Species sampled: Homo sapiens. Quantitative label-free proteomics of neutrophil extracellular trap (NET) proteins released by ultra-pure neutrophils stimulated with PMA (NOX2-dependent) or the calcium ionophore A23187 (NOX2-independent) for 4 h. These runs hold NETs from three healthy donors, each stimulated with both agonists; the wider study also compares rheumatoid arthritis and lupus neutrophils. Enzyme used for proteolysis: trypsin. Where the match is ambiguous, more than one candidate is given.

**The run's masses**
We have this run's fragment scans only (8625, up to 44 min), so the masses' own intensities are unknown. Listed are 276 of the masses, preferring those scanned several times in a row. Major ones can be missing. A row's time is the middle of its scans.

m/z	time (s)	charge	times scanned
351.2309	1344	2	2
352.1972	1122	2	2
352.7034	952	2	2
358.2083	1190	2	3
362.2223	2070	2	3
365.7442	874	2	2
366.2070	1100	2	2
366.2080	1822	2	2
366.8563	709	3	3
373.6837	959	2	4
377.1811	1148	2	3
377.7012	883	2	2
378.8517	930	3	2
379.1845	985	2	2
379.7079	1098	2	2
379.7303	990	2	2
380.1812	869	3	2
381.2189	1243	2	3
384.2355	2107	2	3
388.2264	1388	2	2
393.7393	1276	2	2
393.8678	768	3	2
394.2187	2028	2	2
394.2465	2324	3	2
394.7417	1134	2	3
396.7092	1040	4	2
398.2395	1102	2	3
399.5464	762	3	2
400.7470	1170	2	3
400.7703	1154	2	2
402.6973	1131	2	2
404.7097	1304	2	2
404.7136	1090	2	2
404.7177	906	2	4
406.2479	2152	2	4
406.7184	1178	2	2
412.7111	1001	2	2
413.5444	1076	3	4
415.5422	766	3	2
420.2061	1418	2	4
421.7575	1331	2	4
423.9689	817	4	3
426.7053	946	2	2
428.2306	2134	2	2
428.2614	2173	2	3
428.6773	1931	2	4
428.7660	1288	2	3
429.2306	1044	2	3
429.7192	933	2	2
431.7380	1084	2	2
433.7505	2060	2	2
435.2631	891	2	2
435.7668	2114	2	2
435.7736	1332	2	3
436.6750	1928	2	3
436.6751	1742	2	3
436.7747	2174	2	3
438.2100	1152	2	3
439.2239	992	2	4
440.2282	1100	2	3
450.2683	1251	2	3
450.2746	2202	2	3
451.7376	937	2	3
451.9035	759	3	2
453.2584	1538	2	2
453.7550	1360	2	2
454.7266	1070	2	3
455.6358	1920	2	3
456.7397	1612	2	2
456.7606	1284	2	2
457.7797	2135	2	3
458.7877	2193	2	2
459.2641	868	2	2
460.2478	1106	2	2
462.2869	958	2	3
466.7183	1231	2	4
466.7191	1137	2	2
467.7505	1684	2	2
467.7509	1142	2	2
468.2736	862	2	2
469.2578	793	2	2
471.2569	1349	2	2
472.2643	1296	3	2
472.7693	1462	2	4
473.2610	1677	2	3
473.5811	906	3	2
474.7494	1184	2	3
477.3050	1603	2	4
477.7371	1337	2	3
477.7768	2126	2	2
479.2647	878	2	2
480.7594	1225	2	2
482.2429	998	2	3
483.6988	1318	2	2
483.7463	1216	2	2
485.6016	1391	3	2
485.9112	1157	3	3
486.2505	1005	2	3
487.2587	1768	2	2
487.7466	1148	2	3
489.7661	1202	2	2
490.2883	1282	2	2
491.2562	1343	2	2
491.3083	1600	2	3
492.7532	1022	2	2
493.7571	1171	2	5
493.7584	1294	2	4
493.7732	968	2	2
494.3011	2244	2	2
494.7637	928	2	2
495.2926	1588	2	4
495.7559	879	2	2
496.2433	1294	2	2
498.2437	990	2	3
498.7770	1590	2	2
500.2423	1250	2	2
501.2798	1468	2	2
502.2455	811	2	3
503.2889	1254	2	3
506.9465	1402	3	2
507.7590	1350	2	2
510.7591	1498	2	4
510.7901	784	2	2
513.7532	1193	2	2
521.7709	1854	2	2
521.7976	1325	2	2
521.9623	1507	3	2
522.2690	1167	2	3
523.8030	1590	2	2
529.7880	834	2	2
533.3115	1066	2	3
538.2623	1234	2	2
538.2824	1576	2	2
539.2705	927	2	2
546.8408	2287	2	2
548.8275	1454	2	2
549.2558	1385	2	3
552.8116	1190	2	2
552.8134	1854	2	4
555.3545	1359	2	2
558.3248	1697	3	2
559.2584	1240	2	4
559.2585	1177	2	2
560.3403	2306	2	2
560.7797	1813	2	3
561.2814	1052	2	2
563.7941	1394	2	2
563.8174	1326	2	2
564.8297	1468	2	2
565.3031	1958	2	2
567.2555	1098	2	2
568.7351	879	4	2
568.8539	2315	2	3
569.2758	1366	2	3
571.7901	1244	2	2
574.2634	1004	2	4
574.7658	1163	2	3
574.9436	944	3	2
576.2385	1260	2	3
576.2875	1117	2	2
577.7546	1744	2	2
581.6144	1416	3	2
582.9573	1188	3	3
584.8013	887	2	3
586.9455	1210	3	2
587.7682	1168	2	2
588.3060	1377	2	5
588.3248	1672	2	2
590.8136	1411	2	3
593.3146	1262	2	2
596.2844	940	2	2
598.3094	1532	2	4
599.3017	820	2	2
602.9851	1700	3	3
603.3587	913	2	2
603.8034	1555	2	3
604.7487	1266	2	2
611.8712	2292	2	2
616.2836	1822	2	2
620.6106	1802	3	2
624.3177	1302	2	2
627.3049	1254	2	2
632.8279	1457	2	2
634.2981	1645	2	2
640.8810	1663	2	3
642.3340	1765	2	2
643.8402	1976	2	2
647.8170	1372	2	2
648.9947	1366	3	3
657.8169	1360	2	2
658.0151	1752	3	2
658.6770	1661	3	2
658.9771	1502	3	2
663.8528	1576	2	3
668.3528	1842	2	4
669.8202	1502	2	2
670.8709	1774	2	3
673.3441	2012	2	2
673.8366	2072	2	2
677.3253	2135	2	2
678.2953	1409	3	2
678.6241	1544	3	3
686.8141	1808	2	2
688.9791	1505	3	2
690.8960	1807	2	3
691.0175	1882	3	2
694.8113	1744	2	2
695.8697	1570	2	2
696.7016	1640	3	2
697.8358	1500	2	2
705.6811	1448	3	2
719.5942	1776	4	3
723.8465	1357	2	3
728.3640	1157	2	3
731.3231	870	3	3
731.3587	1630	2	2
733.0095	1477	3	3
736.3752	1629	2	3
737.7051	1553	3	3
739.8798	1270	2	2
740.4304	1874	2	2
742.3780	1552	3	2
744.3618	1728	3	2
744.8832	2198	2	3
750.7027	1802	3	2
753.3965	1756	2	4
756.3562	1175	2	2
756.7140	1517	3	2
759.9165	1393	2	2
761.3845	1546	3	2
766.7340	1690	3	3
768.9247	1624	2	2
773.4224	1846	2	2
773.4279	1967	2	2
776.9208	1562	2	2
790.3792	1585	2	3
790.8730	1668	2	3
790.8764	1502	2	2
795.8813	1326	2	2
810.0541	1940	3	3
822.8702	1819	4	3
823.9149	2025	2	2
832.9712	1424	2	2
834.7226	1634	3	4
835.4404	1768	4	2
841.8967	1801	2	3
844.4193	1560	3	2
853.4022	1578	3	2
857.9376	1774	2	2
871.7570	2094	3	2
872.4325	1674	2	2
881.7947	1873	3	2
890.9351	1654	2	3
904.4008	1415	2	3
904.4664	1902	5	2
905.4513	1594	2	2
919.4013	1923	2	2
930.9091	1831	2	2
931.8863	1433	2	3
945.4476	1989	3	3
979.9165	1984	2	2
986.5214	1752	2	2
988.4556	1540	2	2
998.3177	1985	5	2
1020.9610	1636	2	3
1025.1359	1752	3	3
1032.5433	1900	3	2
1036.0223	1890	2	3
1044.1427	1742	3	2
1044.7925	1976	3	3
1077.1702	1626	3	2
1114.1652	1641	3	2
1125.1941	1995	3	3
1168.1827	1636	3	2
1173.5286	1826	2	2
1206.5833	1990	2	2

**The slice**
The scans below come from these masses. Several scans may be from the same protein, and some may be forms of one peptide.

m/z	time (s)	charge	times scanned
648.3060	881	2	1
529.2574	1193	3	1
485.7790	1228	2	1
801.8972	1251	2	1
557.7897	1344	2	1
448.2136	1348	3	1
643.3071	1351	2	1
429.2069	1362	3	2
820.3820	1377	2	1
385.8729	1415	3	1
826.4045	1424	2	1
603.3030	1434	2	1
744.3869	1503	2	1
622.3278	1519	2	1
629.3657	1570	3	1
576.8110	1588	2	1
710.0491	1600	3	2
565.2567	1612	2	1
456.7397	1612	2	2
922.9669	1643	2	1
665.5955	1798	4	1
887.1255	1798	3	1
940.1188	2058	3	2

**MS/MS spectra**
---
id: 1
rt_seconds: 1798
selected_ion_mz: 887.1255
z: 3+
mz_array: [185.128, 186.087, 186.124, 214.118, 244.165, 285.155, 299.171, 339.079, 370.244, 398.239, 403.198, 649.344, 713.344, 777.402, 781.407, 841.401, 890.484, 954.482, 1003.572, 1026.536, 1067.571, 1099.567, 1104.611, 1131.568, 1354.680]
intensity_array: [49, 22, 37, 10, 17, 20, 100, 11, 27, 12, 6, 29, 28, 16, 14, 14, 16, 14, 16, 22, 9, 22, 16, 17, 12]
Ions assigned:
- b3, 299.171
- b2, 185.128
- internal NV-CO, 186.124
- b11^2, 649.344
- y5, 713.344
- a4, 370.244
- internal AN, 186.087
- y18-CH4SO^2, 1099.567
- internal ANV, 285.155
- y18^2, 1131.568
- y6-CH4SO, 777.402
- y9-CH4SO, 1104.611
- y7-CH4SO, 890.484
- y8-CH4SO, 1003.572
- y7, 954.482
- y6, 841.401
- b12, 1354.680
- b4, 398.239
- internal NV, 214.118
- y8, 1067.571
First choice: IANVFTNAFRYGHTLIQPFM(ox)FR
Estimated confidence: highly likely, 90%
From: Myeloperoxidase (MPO, P05164)

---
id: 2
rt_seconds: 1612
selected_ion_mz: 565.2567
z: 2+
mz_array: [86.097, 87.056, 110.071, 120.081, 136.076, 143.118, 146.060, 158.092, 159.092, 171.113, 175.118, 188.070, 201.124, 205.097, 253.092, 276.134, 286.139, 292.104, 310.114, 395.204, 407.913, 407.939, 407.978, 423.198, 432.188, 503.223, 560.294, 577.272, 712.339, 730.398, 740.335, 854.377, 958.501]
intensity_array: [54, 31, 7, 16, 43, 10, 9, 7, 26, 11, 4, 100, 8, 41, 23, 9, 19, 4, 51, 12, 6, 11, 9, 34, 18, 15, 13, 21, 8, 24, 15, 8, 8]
Ions assigned:
- imm(L/I), 86.097
- b3, 310.114
- imm(Y), 136.076
- y1, 205.097
- b4, 423.198
- imm(N), 87.056
- imm(W), 159.092
- b2, 253.092
- b6, 577.272
- internal PGYN, 432.188
- internal PGYNA, 503.223
- b7, 740.335
- a4, 395.204
- internal GL, 171.113
- internal GL-CO, 143.118
- y2, 276.134
- b8, 854.377
- a7, 712.339
- imm(H), 110.071
- b3-H2O, 292.104
First choice: DHGLPGYNAW
Estimated confidence: almost certain, 99%
From: Myeloperoxidase (MPO, P05164) (or a close relative)

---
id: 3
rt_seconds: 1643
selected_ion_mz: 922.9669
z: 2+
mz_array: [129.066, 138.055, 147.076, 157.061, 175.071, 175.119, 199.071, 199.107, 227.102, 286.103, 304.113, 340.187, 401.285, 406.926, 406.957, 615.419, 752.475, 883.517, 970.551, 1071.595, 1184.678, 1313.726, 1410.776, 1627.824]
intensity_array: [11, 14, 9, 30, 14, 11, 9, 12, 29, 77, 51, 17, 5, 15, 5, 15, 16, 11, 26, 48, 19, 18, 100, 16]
Ions assigned:
- y12, 1410.776
- b3-H2O, 286.103
- b3, 304.113
- y9, 1071.595
- b2-H2O, 157.061
- internal PE, 227.102
- y8, 970.551
- y10, 1184.678
- y11, 1313.726
- internal PEL, 340.187
- y6, 752.475
- y5, 615.419
- b2, 175.071
- internal PE-CO, 199.107
- y7, 883.517
- y1, 175.119
- a2, 147.076
- y3, 401.285
First choice: SSEMPELTSMHTLLLR
Estimated confidence: almost certain, 99%
From: Myeloperoxidase (MPO, P05164)

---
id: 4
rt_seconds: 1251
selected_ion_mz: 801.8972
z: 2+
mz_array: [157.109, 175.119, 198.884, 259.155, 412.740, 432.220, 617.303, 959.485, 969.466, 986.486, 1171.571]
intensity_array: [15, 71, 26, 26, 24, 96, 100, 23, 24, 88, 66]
Ions assigned:
- b5, 617.303
- y3, 432.220
- y8, 986.486
- y1, 175.119
- b10, 1171.571
- y8-NH3, 969.466
- b8, 959.485
- y1-H2O, 157.109
First choice: RFPTDQLTPDQER
Estimated confidence: highly likely, 90%
From: Myeloperoxidase (MPO, P05164)

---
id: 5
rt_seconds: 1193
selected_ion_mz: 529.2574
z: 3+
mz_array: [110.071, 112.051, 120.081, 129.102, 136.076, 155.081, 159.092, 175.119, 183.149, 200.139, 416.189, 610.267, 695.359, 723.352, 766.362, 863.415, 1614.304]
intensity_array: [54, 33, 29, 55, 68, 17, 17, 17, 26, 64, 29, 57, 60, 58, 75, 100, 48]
Ions assigned:
- y7, 863.415
- y6, 766.362
- imm(Y), 136.076
- a6, 695.359
- b6, 723.352
- b5, 610.267
- imm(H), 110.071
- b3, 416.189
- internal PG, 155.081
- y1, 175.119
- imm(W), 159.092
First choice: (cam)-SRDHGLPGYNAWR
Estimated confidence: less likely, 30%
From: Myeloperoxidase (MPO, P05164) (or a close relative), if the peptide is right

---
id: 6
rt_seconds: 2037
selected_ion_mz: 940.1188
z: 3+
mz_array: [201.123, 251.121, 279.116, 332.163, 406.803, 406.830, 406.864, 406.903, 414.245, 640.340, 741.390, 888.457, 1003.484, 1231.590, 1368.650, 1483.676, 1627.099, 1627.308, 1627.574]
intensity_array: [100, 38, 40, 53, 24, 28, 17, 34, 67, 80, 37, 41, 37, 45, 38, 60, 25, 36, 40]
Ions assigned:
- b2, 201.123
- y6, 640.340
- y4, 414.245
- y13, 1483.676
- b3, 332.163
- y11, 1231.590
- y8, 888.457
- internal MF, 279.116
- internal MF-CO, 251.121
- y12, 1368.650
- y7, 741.390
- y9, 1003.484
First choice: SLMFMQWGQLLDHDLDFTPEPAAR
Estimated confidence: highly likely, 90%
From: Myeloperoxidase (MPO, P05164)

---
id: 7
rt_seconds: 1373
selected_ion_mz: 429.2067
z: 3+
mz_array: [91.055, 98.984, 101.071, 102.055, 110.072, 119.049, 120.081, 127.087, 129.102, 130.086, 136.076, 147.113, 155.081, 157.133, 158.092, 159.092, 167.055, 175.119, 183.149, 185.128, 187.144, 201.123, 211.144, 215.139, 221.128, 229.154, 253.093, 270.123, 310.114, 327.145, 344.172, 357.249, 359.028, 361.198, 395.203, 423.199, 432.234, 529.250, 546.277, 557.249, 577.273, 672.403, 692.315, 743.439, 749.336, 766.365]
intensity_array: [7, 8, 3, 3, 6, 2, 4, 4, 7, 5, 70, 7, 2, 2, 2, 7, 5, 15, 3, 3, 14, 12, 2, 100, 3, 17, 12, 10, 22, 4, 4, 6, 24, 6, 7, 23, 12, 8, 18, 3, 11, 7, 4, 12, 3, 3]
Compared with scan 2, this peptide measures about 156.10 Da heavier. The peaks in common include that scan's b2, b3, b4 and b6. Shifted by that mass: scan 2's y1 to 361.198 (y2 here), y2 to 432.234 (y3 here).
Ions assigned:
- imm(Y), 136.076
- b4, 423.199
- b3, 310.114
- y4, 546.277
- y1, 175.119
- b2, 253.093
- y3, 432.234
- b6, 577.273
- y4-NH3, 529.250
- imm(W), 159.092
- a4, 395.203
- y2, 361.198
- imm(H), 110.072
- internal PG-CO, 127.087
- y2-NH3, 344.172
- y5-NH3, 692.315
- y6-NH3, 749.336
- y6, 766.365
- internal LP-CO, 183.149
- internal LP, 211.144
- y1-NH3, 158.092
- internal PG, 155.081
First choice: DHGLPGYNAWR
Estimated confidence: almost certain, 99%
From: Myeloperoxidase (MPO, P05164) (or a close relative)

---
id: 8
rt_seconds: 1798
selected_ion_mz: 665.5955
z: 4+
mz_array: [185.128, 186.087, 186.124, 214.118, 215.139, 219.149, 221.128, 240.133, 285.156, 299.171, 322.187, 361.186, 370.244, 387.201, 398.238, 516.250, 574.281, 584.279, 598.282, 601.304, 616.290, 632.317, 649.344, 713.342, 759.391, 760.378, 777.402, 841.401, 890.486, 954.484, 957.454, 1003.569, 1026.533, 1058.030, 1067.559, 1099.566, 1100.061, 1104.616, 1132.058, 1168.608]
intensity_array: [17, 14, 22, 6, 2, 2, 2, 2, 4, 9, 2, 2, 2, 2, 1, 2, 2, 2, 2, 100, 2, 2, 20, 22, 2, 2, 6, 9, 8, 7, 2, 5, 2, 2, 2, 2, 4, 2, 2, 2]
Same neutral mass as scan 1, in a different charge state and at about the same time. The peaks in common include scan 1's b2, b3, b4, y5, y6, y7 and y8.
Ions assigned:
- y5, 713.342
- y5-CH4SO, 649.344
- b2, 185.128
- b3, 299.171
- y6, 841.401
- y7-CH4SO, 890.486
- y7, 954.484
- y6-CH4SO, 777.402
- y8-CH4SO, 1003.569
- internal ANV, 285.156
- a4, 370.244
- y4, 616.290
- y2, 322.187
- internal NVF, 361.186
- y9-CH4SO, 1104.616
- y4-H2O, 598.282
- y8, 1067.559
- y17^2, 1058.030
- y9, 1168.608
- b4, 398.238
First choice: IANVFTNAFRYGHTLIQPFM(ox)FR
Estimated confidence: almost certain, 99%
From: Myeloperoxidase (MPO, P05164)

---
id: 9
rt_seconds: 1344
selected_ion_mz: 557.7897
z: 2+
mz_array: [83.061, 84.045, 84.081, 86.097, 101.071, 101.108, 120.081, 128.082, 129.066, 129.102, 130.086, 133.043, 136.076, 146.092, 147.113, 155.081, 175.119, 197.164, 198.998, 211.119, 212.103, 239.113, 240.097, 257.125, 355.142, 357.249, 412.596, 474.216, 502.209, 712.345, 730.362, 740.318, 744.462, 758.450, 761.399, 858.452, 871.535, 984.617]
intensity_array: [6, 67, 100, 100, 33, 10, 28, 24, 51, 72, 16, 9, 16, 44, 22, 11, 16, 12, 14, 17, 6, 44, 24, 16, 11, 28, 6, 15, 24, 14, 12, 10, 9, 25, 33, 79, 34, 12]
Ions assigned:
- imm(L/I), 86.097
- imm(K-NH3), 84.081
- y7, 858.452
- y1-H2O, 129.102
- imm(Q-NH3), 84.045
- b2-H2O, 239.113
- y6, 761.399
- a1, 101.071
- y3, 357.249
- imm(F), 120.081
- b2-NH3, 240.097
- internal PPC(cam)F, 502.209
- y1, 147.113
- y1-NH3, 130.086
- b2, 257.125
- internal PPC(cam)FPL, 712.345
- internal PPC(cam), 355.142
- b6-H2O, 740.318
- imm(K), 101.108
- imm(C(cam)), 133.043
First choice: QQPPC(cam)FPLK
Estimated confidence: almost certain, 99%
From: Myeloperoxidase (MPO, P05164)

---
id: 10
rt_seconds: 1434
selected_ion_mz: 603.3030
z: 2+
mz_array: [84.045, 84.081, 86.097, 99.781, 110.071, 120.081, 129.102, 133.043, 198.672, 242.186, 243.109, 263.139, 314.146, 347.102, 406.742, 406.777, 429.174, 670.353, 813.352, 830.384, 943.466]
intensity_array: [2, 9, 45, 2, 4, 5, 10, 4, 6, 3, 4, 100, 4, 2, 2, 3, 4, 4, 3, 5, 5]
Ions assigned:
- y2, 263.139
- imm(L/I), 86.097
- imm(K-NH3), 84.081
- b7, 830.384
- b8, 943.466
- imm(F), 120.081
- internal NQAD, 429.174
- internal NQ, 243.109
- b6, 670.353
- imm(C(cam)), 133.043
- internal NQA, 314.146
- b7-NH3, 813.352
- b2, 242.186
- internal ADC(cam), 347.102
- imm(Q-NH3), 84.045
First choice: IKNQADC(cam)IPF
Estimated confidence: more likely than not, 80%
From: Myeloperoxidase (MPO, P05164), if the peptide is right

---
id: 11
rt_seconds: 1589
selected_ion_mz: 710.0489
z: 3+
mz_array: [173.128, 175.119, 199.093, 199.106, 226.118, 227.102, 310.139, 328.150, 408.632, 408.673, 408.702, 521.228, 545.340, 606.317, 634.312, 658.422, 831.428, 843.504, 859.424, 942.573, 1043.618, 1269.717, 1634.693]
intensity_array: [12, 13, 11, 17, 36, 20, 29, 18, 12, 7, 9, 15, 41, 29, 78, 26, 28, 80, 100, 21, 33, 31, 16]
Ions assigned:
- b7, 859.424
- y8, 843.504
- b5, 634.312
- y5, 545.340
- internal PQ, 226.118
- y10, 1043.618
- y12, 1269.717
- internal PET-H2O, 310.139
- a5, 606.317
- a7, 831.428
- y6, 658.422
- y9, 942.573
- internal PE, 227.102
- internal PET, 328.150
- internal PE-CO, 199.106
- b4, 521.228
- y1, 175.119
First choice: RFC(cam)GLPQPETVGQLGTVLR
Estimated confidence: almost certain, 99%
From: Myeloperoxidase (MPO, P05164)

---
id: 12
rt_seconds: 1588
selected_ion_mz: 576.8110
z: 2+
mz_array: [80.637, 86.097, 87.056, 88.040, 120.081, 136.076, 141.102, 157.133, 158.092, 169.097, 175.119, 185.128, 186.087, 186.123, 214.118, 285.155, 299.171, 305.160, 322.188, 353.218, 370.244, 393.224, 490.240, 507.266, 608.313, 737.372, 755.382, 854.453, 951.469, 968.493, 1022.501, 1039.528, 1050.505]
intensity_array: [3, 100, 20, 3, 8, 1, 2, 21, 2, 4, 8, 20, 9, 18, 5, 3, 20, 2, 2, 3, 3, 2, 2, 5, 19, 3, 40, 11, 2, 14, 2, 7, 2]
Against scan 8, this peptide measures about 1506.75 Da lighter. Shared peaks include that scan's b2, b3 and y2.
Ions assigned:
- imm(L/I), 86.097
- y6, 755.382
- a2, 157.133
- imm(N), 87.056
- b2, 185.128
- b3, 299.171
- y5, 608.313
- internal NV-CO, 186.123
- y8, 968.493
- y7, 854.453
- internal AN, 186.087
- y1, 175.119
- imm(F), 120.081
- y9, 1039.528
- y4, 507.266
- internal NV, 214.118
- internal ANV, 285.155
- y6-H2O, 737.372
- y2-NH3, 305.160
- y2, 322.188
- y3, 393.224
- y8-NH3, 951.469
- y4-NH3, 490.240
- y9-NH3, 1022.501
- y1-NH3, 158.092
First choice: IANVFTNAFR
Estimated confidence: almost certain, 99%
From: Myeloperoxidase (MPO, P05164)

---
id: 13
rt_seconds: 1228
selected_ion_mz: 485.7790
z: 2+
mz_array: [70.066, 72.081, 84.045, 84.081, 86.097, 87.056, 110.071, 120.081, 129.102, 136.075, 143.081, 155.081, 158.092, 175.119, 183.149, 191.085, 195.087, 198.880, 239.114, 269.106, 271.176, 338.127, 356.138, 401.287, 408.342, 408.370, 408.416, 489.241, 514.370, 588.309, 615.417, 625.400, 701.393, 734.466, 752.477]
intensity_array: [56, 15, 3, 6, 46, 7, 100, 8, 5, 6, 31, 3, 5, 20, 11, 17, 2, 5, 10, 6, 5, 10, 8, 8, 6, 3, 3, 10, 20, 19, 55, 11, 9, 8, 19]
Compared with scan 3, the neutral mass is about 874.38 Da lighter. The peaks in common include that scan's y1, y3, y5 and y6.
Ions assigned:
- imm(H), 110.071
- y5, 615.417
- imm(L/I), 86.097
- y1, 175.119
- y4, 514.370
- y6, 752.477
- a2, 191.085
- internal HT, 239.114
- b3-H2O, 338.127
- b3, 356.138
- y3, 401.287
- y6-H2O, 734.466
- internal MH, 269.106
- y2-NH3, 271.176
- y1-NH3, 158.092
First choice: SMHTLLLR
Estimated confidence: almost certain, 99%
From: Myeloperoxidase (MPO, P05164)

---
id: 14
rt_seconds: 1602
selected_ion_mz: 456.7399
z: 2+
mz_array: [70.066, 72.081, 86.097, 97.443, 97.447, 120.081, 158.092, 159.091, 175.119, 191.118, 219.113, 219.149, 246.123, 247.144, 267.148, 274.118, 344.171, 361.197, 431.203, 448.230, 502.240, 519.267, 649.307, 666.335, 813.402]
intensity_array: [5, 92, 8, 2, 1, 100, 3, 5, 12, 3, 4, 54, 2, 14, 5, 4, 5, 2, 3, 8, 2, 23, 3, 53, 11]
Ions assigned:
- imm(F), 120.081
- imm(V), 72.081
- a2, 219.149
- y5, 666.335
- y4, 519.267
- b2, 247.144
- y1, 175.119
- y6, 813.402
- y3, 448.230
- y2-NH3, 344.171
- imm(W), 159.091
- internal SW, 274.118
- internal FA, 219.113
- y3-NH3, 431.203
- y1-NH3, 158.092
- internal FA-CO, 191.118
- y5-NH3, 649.307
- y2, 361.197
- y4-NH3, 502.240
- internal SW-CO, 246.123
First choice: VFFASWR
Estimated confidence: almost certain, 99%
From: Myeloperoxidase (MPO, P05164)

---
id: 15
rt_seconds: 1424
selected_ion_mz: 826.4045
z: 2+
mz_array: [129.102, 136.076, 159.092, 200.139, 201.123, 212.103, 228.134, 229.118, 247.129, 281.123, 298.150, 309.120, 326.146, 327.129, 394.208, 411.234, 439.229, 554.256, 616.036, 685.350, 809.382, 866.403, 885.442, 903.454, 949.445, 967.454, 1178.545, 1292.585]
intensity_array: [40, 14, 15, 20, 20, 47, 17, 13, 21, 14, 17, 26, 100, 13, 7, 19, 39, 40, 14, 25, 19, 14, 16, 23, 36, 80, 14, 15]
Ions assigned:
- internal PNN, 326.146
- b8, 967.454
- internal PNNID, 554.256
- internal PNNI, 439.229
- b8-H2O, 949.445
- y6, 685.350
- b8-CH4SO, 903.454
- y2, 247.129
- b6, 809.382
- b11, 1292.585
- b10, 1178.545
- imm(Y), 136.076
- b7, 866.403
- y2-H2O, 229.118
First choice: KLM(ox)EQYGTPNNIDI
Estimated confidence: highly likely, 90%
From: Myeloperoxidase (MPO, P05164)

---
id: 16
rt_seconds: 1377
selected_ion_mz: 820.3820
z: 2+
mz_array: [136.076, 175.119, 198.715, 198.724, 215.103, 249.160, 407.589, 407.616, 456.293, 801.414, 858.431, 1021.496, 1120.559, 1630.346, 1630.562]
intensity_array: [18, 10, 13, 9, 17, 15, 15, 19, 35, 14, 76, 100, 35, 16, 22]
Ions assigned:
- y9, 1021.496
- y8, 858.431
- y4, 456.293
- y10, 1120.559
- imm(Y), 136.076
- b2, 215.103
- y7, 801.414
- y1, 175.119
First choice: VDASM(ox)VYGSEEPLAR
Estimated confidence: almost certain, 99%
From: Myeloperoxidase (MPO, P05164)

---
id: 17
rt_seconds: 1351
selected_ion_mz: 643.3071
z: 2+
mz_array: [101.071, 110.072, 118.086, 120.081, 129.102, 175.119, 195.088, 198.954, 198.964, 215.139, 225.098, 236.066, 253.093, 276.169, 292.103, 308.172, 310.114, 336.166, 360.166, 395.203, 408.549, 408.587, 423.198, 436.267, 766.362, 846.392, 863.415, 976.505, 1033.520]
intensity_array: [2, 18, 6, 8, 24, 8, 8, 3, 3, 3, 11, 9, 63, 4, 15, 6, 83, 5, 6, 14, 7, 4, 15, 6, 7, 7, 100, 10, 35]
The same neutral mass as scan 7, at another charge and at about the same time. Shared peaks include that scan's b2, b3, b4, y1 and y6.
Ions assigned:
- y7, 863.415
- b3, 310.114
- b2, 253.093
- y9, 1033.520
- imm(H), 110.072
- b3-H2O, 292.103
- b4, 423.198
- a4, 395.203
- a2, 225.098
- y8, 976.505
- internal HG, 195.088
- y1, 175.119
- y7-NH3, 846.392
- y6, 766.362
- internal HGL, 308.172
First choice: DHGLPGYNAWR
Estimated confidence: almost certain, 99%
From: Myeloperoxidase (MPO, P05164) (or a close relative)

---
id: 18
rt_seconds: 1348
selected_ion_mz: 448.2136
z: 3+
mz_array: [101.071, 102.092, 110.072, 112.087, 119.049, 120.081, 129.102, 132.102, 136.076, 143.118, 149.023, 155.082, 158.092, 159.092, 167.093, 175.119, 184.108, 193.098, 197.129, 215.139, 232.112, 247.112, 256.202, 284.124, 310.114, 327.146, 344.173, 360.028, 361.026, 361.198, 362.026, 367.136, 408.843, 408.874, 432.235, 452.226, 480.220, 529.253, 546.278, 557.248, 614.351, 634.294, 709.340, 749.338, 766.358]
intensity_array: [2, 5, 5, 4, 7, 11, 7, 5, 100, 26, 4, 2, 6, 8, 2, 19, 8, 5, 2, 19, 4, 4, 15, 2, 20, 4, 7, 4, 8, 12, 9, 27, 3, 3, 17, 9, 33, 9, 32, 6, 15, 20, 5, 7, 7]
Against scan 17, this peptide measures about 57.02 Da heavier. Shared peaks include scan 17's y1 and y6. Shifted by that mass: that scan's b2 to 310.114, b3 to 367.136, b4 to 480.220.
Ions assigned:
- imm(Y), 136.076
- b4, 480.220
- y4, 546.278
- b3, 367.136
- b2, 310.114
- b6, 634.294
- y1, 175.119
- y3, 432.235
- y2, 361.198
- y4-NH3, 529.253
- a4, 452.226
- imm(W), 159.092
- y6, 766.358
- y6-NH3, 749.338
- y2-NH3, 344.173
- y1-NH3, 158.092
- imm(H), 110.072
- y5, 709.340
- imm(R-NH3), 112.087
- internal PG, 155.082
First choice: (cam)-DHGLPGYNAWR
Estimated confidence: about even, 60%
Runners-up: DH(cam)GLPGYNAWR, less likely, 10%
From: Myeloperoxidase (MPO, P05164) (or a close relative), if the peptide is right

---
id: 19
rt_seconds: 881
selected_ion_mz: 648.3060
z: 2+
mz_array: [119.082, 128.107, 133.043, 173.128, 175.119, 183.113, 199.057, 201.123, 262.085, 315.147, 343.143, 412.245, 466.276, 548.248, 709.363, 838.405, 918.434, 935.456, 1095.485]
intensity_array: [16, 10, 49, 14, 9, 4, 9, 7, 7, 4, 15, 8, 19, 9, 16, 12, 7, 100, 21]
Ions assigned:
- y7, 935.456
- imm(C(cam)), 133.043
- y8, 1095.485
- y3, 466.276
- y5, 709.363
- b3-H2O, 343.143
- a2, 173.128
- y6, 838.405
- y8^2, 548.248
- y1, 175.119
- internal TC(cam), 262.085
- b2, 201.123
- y7-NH3, 918.434
- b2-H2O, 183.113
First choice: VTC(cam)PEQDKYR
Estimated confidence: almost certain, 99%
From: Myeloperoxidase (MPO, P05164)

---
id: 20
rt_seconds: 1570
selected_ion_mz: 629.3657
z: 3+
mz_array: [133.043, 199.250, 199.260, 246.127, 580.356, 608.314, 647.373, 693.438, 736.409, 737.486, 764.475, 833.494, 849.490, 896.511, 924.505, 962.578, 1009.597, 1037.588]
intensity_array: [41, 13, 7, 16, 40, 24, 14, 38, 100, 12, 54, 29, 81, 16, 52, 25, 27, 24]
Ions assigned:
- y6, 736.409
- y7, 849.490
- b8, 764.475
- b9, 924.505
- imm(C(cam)), 133.043
- b6, 580.356
- b7, 693.438
- a10, 1009.597
- y8, 962.578
- b10, 1037.588
- a9, 896.511
First choice: GRVGPLLAC(cam)IIGTQFRK
Estimated confidence: highly likely, 90%
From: Myeloperoxidase (MPO, P05164)

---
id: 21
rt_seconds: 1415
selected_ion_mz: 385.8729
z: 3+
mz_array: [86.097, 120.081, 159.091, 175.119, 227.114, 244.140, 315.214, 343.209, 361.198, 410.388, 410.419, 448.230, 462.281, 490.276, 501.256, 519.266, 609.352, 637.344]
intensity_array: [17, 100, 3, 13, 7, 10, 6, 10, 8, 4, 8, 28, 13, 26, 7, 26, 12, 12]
Relative to scan 14, the neutral mass is about 243.13 Da heavier. Recurring here: scan 14's y1, y2, y3 and y4. Moved by the same mass: scan 14's b2 to 490.276 (b4 here).
Ions assigned:
- imm(F), 120.081
- y3, 448.230
- b4, 490.276
- y4, 519.266
- y1, 175.119
- a4, 462.281
- a5, 609.352
- b5, 637.344
- b2, 244.140
- b3, 343.209
- y2, 361.198
- b2-NH3, 227.114
- y4-H2O, 501.256
- a3, 315.214
- imm(W), 159.091
First choice: SRVFFASWR
Estimated confidence: almost certain, 99%
From: Myeloperoxidase (MPO, P05164)

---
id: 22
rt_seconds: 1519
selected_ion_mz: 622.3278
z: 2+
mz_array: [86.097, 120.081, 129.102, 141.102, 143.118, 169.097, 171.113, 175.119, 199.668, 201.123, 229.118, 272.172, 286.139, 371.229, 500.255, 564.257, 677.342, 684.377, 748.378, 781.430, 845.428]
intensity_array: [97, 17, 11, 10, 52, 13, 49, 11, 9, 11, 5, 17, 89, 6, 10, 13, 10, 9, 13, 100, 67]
Ions assigned:
- y7-CH4SO, 781.430
- imm(L/I), 86.097
- b3, 286.139
- y7, 845.428
- a2, 143.118
- b2, 171.113
- internal PA, 169.097
- y4, 564.257
- y6, 748.378
- internal LD-CO, 201.123
- y1, 175.119
- y4-CH4SO, 500.255
- y5, 677.342
- internal PA-CO, 141.102
- y6-CH4SO, 684.377
- internal LD, 229.118
First choice: GLDLPALNM(ox)QR
Estimated confidence: almost certain, 99%
From: Myeloperoxidase (MPO, P05164)

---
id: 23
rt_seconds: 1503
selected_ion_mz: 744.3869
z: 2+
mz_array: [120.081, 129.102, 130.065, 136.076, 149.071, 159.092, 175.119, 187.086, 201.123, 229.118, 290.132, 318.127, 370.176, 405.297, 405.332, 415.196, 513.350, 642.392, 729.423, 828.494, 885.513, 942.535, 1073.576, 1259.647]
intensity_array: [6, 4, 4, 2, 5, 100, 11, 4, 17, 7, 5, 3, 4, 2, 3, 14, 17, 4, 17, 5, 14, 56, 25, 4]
Ions assigned:
- imm(W), 159.092
- y9, 942.535
- y10, 1073.576
- a2, 201.123
- y4, 513.350
- y6, 729.423
- b3, 415.196
- y8, 885.513
- y1, 175.119
- b2, 229.118
- internal WM-CO, 290.132
- y7, 828.494
- y5, 642.392
- y11, 1259.647
- internal WM, 318.127
First choice: DIWMGGVSEPLKR
Estimated confidence: almost certain, 99%
From: Myeloperoxidase (MPO, P05164)

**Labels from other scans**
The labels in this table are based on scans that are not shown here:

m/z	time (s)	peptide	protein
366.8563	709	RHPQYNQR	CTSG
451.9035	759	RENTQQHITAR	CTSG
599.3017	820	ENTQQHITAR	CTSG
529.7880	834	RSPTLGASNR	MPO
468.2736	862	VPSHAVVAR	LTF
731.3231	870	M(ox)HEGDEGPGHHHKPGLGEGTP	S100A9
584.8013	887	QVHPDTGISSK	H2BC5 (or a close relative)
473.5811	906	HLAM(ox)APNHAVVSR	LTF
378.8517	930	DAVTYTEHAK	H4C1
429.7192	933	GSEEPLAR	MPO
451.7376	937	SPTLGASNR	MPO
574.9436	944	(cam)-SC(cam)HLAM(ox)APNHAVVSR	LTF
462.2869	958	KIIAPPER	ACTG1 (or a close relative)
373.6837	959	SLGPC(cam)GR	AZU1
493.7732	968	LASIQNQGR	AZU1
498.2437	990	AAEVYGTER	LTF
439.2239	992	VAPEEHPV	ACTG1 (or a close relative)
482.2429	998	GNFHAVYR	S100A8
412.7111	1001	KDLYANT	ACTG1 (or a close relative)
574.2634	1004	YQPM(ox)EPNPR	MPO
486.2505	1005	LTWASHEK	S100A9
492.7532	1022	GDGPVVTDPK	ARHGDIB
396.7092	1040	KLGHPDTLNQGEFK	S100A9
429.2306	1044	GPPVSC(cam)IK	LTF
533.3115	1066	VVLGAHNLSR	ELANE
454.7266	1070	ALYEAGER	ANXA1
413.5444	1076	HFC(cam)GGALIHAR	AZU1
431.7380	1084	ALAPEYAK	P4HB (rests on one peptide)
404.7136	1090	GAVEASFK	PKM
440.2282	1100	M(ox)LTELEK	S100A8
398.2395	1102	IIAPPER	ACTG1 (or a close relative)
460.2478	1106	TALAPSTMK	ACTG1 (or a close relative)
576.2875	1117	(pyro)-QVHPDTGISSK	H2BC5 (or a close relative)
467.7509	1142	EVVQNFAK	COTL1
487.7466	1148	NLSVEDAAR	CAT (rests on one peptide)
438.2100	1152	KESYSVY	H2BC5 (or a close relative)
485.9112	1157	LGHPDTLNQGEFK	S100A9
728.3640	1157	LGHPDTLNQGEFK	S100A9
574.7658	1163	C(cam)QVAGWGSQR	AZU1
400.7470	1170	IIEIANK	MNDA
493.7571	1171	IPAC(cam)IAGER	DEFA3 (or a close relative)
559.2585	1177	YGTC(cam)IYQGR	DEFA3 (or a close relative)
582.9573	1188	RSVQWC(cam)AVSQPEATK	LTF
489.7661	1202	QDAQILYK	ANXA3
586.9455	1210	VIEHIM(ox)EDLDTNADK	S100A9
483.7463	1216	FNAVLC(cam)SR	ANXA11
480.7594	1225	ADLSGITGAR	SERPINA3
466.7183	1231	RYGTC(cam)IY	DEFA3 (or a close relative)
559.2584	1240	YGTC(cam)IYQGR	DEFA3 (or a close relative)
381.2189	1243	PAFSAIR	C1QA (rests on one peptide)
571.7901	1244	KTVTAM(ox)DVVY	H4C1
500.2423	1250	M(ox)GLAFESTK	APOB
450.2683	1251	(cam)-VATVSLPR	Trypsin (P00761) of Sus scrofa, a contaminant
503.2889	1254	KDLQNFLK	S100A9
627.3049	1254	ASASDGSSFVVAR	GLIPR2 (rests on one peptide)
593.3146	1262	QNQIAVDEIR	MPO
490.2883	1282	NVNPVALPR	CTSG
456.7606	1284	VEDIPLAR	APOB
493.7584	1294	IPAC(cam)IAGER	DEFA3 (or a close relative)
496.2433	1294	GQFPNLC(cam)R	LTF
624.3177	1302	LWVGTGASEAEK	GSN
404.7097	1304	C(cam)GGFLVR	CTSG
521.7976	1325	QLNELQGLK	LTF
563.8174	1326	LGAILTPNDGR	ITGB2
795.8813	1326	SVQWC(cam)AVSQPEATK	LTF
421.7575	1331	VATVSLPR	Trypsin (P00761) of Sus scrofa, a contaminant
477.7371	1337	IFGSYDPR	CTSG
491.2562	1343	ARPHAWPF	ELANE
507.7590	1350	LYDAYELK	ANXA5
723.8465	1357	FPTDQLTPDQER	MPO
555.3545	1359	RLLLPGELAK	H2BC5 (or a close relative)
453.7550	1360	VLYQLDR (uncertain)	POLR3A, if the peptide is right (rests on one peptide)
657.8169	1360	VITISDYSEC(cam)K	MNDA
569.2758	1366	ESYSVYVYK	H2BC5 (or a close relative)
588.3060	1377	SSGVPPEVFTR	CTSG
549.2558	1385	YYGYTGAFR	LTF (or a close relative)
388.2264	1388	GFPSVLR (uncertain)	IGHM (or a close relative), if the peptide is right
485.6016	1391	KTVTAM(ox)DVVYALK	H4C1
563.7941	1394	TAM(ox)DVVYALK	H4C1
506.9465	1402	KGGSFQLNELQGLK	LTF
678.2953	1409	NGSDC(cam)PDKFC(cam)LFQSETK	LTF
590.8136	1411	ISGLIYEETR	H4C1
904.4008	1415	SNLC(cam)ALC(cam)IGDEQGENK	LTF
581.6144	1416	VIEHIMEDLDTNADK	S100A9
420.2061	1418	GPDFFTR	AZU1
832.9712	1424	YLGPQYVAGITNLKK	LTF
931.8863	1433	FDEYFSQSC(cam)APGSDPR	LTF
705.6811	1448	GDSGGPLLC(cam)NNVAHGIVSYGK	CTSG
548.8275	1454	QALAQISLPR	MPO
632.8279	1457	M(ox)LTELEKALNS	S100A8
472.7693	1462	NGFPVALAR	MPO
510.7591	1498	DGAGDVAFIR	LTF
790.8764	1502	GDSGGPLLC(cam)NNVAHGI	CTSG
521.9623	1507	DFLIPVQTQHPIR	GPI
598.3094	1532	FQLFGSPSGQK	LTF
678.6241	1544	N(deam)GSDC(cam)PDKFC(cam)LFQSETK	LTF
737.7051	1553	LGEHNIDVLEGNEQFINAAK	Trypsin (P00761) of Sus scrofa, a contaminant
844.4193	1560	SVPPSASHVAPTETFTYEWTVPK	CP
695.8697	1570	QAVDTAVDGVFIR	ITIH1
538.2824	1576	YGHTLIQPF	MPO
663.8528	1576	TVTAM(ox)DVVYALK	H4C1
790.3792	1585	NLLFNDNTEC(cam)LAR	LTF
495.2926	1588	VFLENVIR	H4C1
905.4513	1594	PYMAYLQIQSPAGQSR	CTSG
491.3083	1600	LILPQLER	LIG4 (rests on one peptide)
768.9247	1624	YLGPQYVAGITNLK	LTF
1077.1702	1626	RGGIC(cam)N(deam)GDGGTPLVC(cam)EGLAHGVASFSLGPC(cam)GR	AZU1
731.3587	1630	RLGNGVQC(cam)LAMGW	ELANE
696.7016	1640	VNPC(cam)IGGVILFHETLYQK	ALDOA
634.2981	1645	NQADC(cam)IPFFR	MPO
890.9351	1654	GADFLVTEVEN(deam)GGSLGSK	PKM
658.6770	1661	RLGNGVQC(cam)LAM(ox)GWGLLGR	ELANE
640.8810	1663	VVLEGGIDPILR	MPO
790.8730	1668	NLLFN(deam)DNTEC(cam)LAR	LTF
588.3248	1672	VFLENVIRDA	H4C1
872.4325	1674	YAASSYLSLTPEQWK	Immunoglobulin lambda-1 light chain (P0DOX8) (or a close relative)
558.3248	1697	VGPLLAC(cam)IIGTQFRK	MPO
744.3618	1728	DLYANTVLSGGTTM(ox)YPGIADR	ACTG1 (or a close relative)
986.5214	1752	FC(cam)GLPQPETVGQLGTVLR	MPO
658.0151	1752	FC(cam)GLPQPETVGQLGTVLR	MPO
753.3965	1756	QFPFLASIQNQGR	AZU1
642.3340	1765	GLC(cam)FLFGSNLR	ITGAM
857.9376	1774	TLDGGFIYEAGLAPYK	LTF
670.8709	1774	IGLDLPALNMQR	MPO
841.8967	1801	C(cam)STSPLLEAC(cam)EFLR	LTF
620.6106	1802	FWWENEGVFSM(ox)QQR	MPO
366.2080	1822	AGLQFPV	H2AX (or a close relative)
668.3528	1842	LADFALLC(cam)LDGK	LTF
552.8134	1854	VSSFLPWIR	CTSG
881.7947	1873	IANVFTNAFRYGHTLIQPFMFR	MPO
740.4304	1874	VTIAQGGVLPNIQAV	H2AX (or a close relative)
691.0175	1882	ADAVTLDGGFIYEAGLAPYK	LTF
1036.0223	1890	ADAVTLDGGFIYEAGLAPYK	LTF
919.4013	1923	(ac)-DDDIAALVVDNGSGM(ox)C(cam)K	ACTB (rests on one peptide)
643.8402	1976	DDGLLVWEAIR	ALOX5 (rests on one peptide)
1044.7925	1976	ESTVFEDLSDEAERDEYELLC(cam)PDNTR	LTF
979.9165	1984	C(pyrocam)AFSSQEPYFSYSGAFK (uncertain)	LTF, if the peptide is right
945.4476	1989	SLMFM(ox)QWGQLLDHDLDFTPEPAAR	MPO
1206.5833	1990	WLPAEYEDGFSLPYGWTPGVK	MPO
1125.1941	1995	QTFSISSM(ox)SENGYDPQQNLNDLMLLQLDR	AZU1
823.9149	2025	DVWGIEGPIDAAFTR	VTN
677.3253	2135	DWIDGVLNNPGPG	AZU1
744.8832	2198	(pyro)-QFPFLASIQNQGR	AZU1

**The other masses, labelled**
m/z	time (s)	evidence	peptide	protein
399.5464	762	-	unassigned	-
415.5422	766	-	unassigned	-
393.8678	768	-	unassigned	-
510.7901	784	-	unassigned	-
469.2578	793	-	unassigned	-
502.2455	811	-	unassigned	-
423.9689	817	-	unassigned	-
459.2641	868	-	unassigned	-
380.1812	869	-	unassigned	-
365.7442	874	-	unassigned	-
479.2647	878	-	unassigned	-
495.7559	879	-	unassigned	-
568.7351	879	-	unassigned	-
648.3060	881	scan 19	VTC(cam)PEQDKYR	MPO
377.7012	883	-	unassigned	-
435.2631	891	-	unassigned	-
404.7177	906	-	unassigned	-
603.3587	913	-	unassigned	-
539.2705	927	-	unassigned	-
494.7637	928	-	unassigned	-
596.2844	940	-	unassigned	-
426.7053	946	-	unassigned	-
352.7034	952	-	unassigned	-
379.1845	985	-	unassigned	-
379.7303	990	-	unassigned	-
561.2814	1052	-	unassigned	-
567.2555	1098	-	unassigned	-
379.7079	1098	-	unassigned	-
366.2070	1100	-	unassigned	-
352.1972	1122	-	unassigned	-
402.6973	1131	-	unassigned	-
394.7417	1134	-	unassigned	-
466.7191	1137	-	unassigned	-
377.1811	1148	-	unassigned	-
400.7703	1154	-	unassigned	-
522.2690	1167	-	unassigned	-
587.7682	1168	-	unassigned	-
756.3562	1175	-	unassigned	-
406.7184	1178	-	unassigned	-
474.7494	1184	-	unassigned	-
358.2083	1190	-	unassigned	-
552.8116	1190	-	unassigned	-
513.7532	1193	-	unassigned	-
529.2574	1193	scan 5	(cam)-SRDHGLPGYNAWR (only a guess)	MPO (or a close relative), if the peptide is right
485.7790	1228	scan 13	SMHTLLLR	MPO
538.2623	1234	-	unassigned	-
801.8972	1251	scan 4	RFPTDQLTPDQER	MPO
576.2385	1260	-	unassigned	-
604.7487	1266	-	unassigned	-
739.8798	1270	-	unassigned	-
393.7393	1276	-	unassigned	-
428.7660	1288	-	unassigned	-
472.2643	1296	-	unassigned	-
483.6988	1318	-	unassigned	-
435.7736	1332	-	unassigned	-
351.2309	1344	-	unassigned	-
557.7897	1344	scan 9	QQPPC(cam)FPLK	MPO
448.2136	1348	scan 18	(cam)-DHGLPGYNAWR (uncertain)	MPO (or a close relative), if the peptide is right
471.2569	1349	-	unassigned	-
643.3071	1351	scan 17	DHGLPGYNAWR	MPO (or a close relative)
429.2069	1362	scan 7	DHGLPGYNAWR	MPO (or a close relative)
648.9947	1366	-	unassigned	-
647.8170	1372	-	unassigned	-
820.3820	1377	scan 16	VDASM(ox)VYGSEEPLAR	MPO
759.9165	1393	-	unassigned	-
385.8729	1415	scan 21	SRVFFASWR	MPO
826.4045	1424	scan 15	KLM(ox)EQYGTPNNIDI	MPO
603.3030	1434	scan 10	IKNQADC(cam)IPF (uncertain)	MPO, if the peptide is right
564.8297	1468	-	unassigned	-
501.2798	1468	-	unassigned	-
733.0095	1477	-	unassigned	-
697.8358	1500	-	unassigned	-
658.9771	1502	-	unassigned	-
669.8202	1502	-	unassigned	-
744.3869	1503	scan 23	DIWMGGVSEPLKR	MPO
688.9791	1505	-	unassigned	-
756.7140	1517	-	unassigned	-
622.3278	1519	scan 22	GLDLPALNM(ox)QR	MPO
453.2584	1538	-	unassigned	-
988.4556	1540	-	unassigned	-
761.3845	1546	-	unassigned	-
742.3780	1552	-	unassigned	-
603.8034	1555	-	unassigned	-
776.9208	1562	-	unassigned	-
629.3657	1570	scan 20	GRVGPLLAC(cam)IIGTQFRK	MPO
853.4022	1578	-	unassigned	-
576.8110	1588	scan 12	IANVFTNAFR	MPO
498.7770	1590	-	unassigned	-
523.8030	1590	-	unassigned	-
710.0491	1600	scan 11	RFC(cam)GLPQPETVGQLGTVLR	MPO
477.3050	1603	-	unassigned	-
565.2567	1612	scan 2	DHGLPGYNAW	MPO (or a close relative)
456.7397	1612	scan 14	VFFASWR	MPO
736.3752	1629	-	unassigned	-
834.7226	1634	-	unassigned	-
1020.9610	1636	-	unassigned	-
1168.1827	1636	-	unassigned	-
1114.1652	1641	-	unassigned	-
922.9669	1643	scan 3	SSEMPELTSMHTLLLR	MPO
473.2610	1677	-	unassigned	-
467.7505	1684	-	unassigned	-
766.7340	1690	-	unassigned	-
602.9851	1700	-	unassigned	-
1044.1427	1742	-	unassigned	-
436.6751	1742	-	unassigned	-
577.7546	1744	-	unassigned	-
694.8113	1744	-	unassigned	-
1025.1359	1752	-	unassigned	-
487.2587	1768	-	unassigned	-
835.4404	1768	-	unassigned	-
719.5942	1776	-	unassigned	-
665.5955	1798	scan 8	IANVFTNAFRYGHTLIQPFM(ox)FR	MPO
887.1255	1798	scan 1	IANVFTNAFRYGHTLIQPFM(ox)FR	MPO
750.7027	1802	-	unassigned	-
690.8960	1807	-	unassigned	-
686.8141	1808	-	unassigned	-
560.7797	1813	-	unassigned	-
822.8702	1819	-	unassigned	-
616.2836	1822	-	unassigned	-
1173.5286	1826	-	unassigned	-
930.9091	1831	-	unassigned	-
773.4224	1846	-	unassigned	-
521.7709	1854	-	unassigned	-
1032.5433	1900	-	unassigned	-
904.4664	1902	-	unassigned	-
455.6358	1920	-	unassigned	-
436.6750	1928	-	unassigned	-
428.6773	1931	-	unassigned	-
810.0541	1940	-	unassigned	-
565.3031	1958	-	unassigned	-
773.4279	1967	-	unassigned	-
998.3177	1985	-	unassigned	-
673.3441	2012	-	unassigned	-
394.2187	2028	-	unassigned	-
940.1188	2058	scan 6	SLMFMQWGQLLDHDLDFTPEPAAR	MPO
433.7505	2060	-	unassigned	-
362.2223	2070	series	likely an ethoxylated polymer, in a series with steps of C2H4O	-
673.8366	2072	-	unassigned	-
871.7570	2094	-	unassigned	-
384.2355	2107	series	likely an ethoxylated polymer, in a series with steps of C2H4O	-
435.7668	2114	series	likely an ethoxylated polymer, in a series with steps of C2H4O	-
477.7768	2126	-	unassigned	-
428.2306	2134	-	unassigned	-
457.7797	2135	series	likely an ethoxylated polymer, in a series with steps of C2H4O	-
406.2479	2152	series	likely an ethoxylated polymer, in a series with steps of C2H4O	-
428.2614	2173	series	likely an ethoxylated polymer, in a series with steps of C2H4O	-
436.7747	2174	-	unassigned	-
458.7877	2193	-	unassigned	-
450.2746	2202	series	likely an ethoxylated polymer, in a series with steps of C2H4O	-
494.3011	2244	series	likely an ethoxylated polymer, in a series with steps of C2H4O	-
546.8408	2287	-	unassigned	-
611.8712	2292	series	likely an ethoxylated polymer, in a series with steps of C2H4O	-
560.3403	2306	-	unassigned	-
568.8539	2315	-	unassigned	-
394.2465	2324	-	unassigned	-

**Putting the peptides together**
- Scans 1, 2, 3, 4, 6, 7, 8, 9, 11, 12, 13, 14, 15, 16, 17, 19, 20, 21, 22 and 23: 18 peptides of Myeloperoxidase (MPO, P05164). These scans cover residues 165-174, 236-272, 287-295, 337-351, 406-421, 490-511, 528-536, 580-590, 593-622, 629-653 and 655-671 of its 745 residues. 2 of the peptides could also come from a close relative. Scans 5, 10 and 18 may belong here too.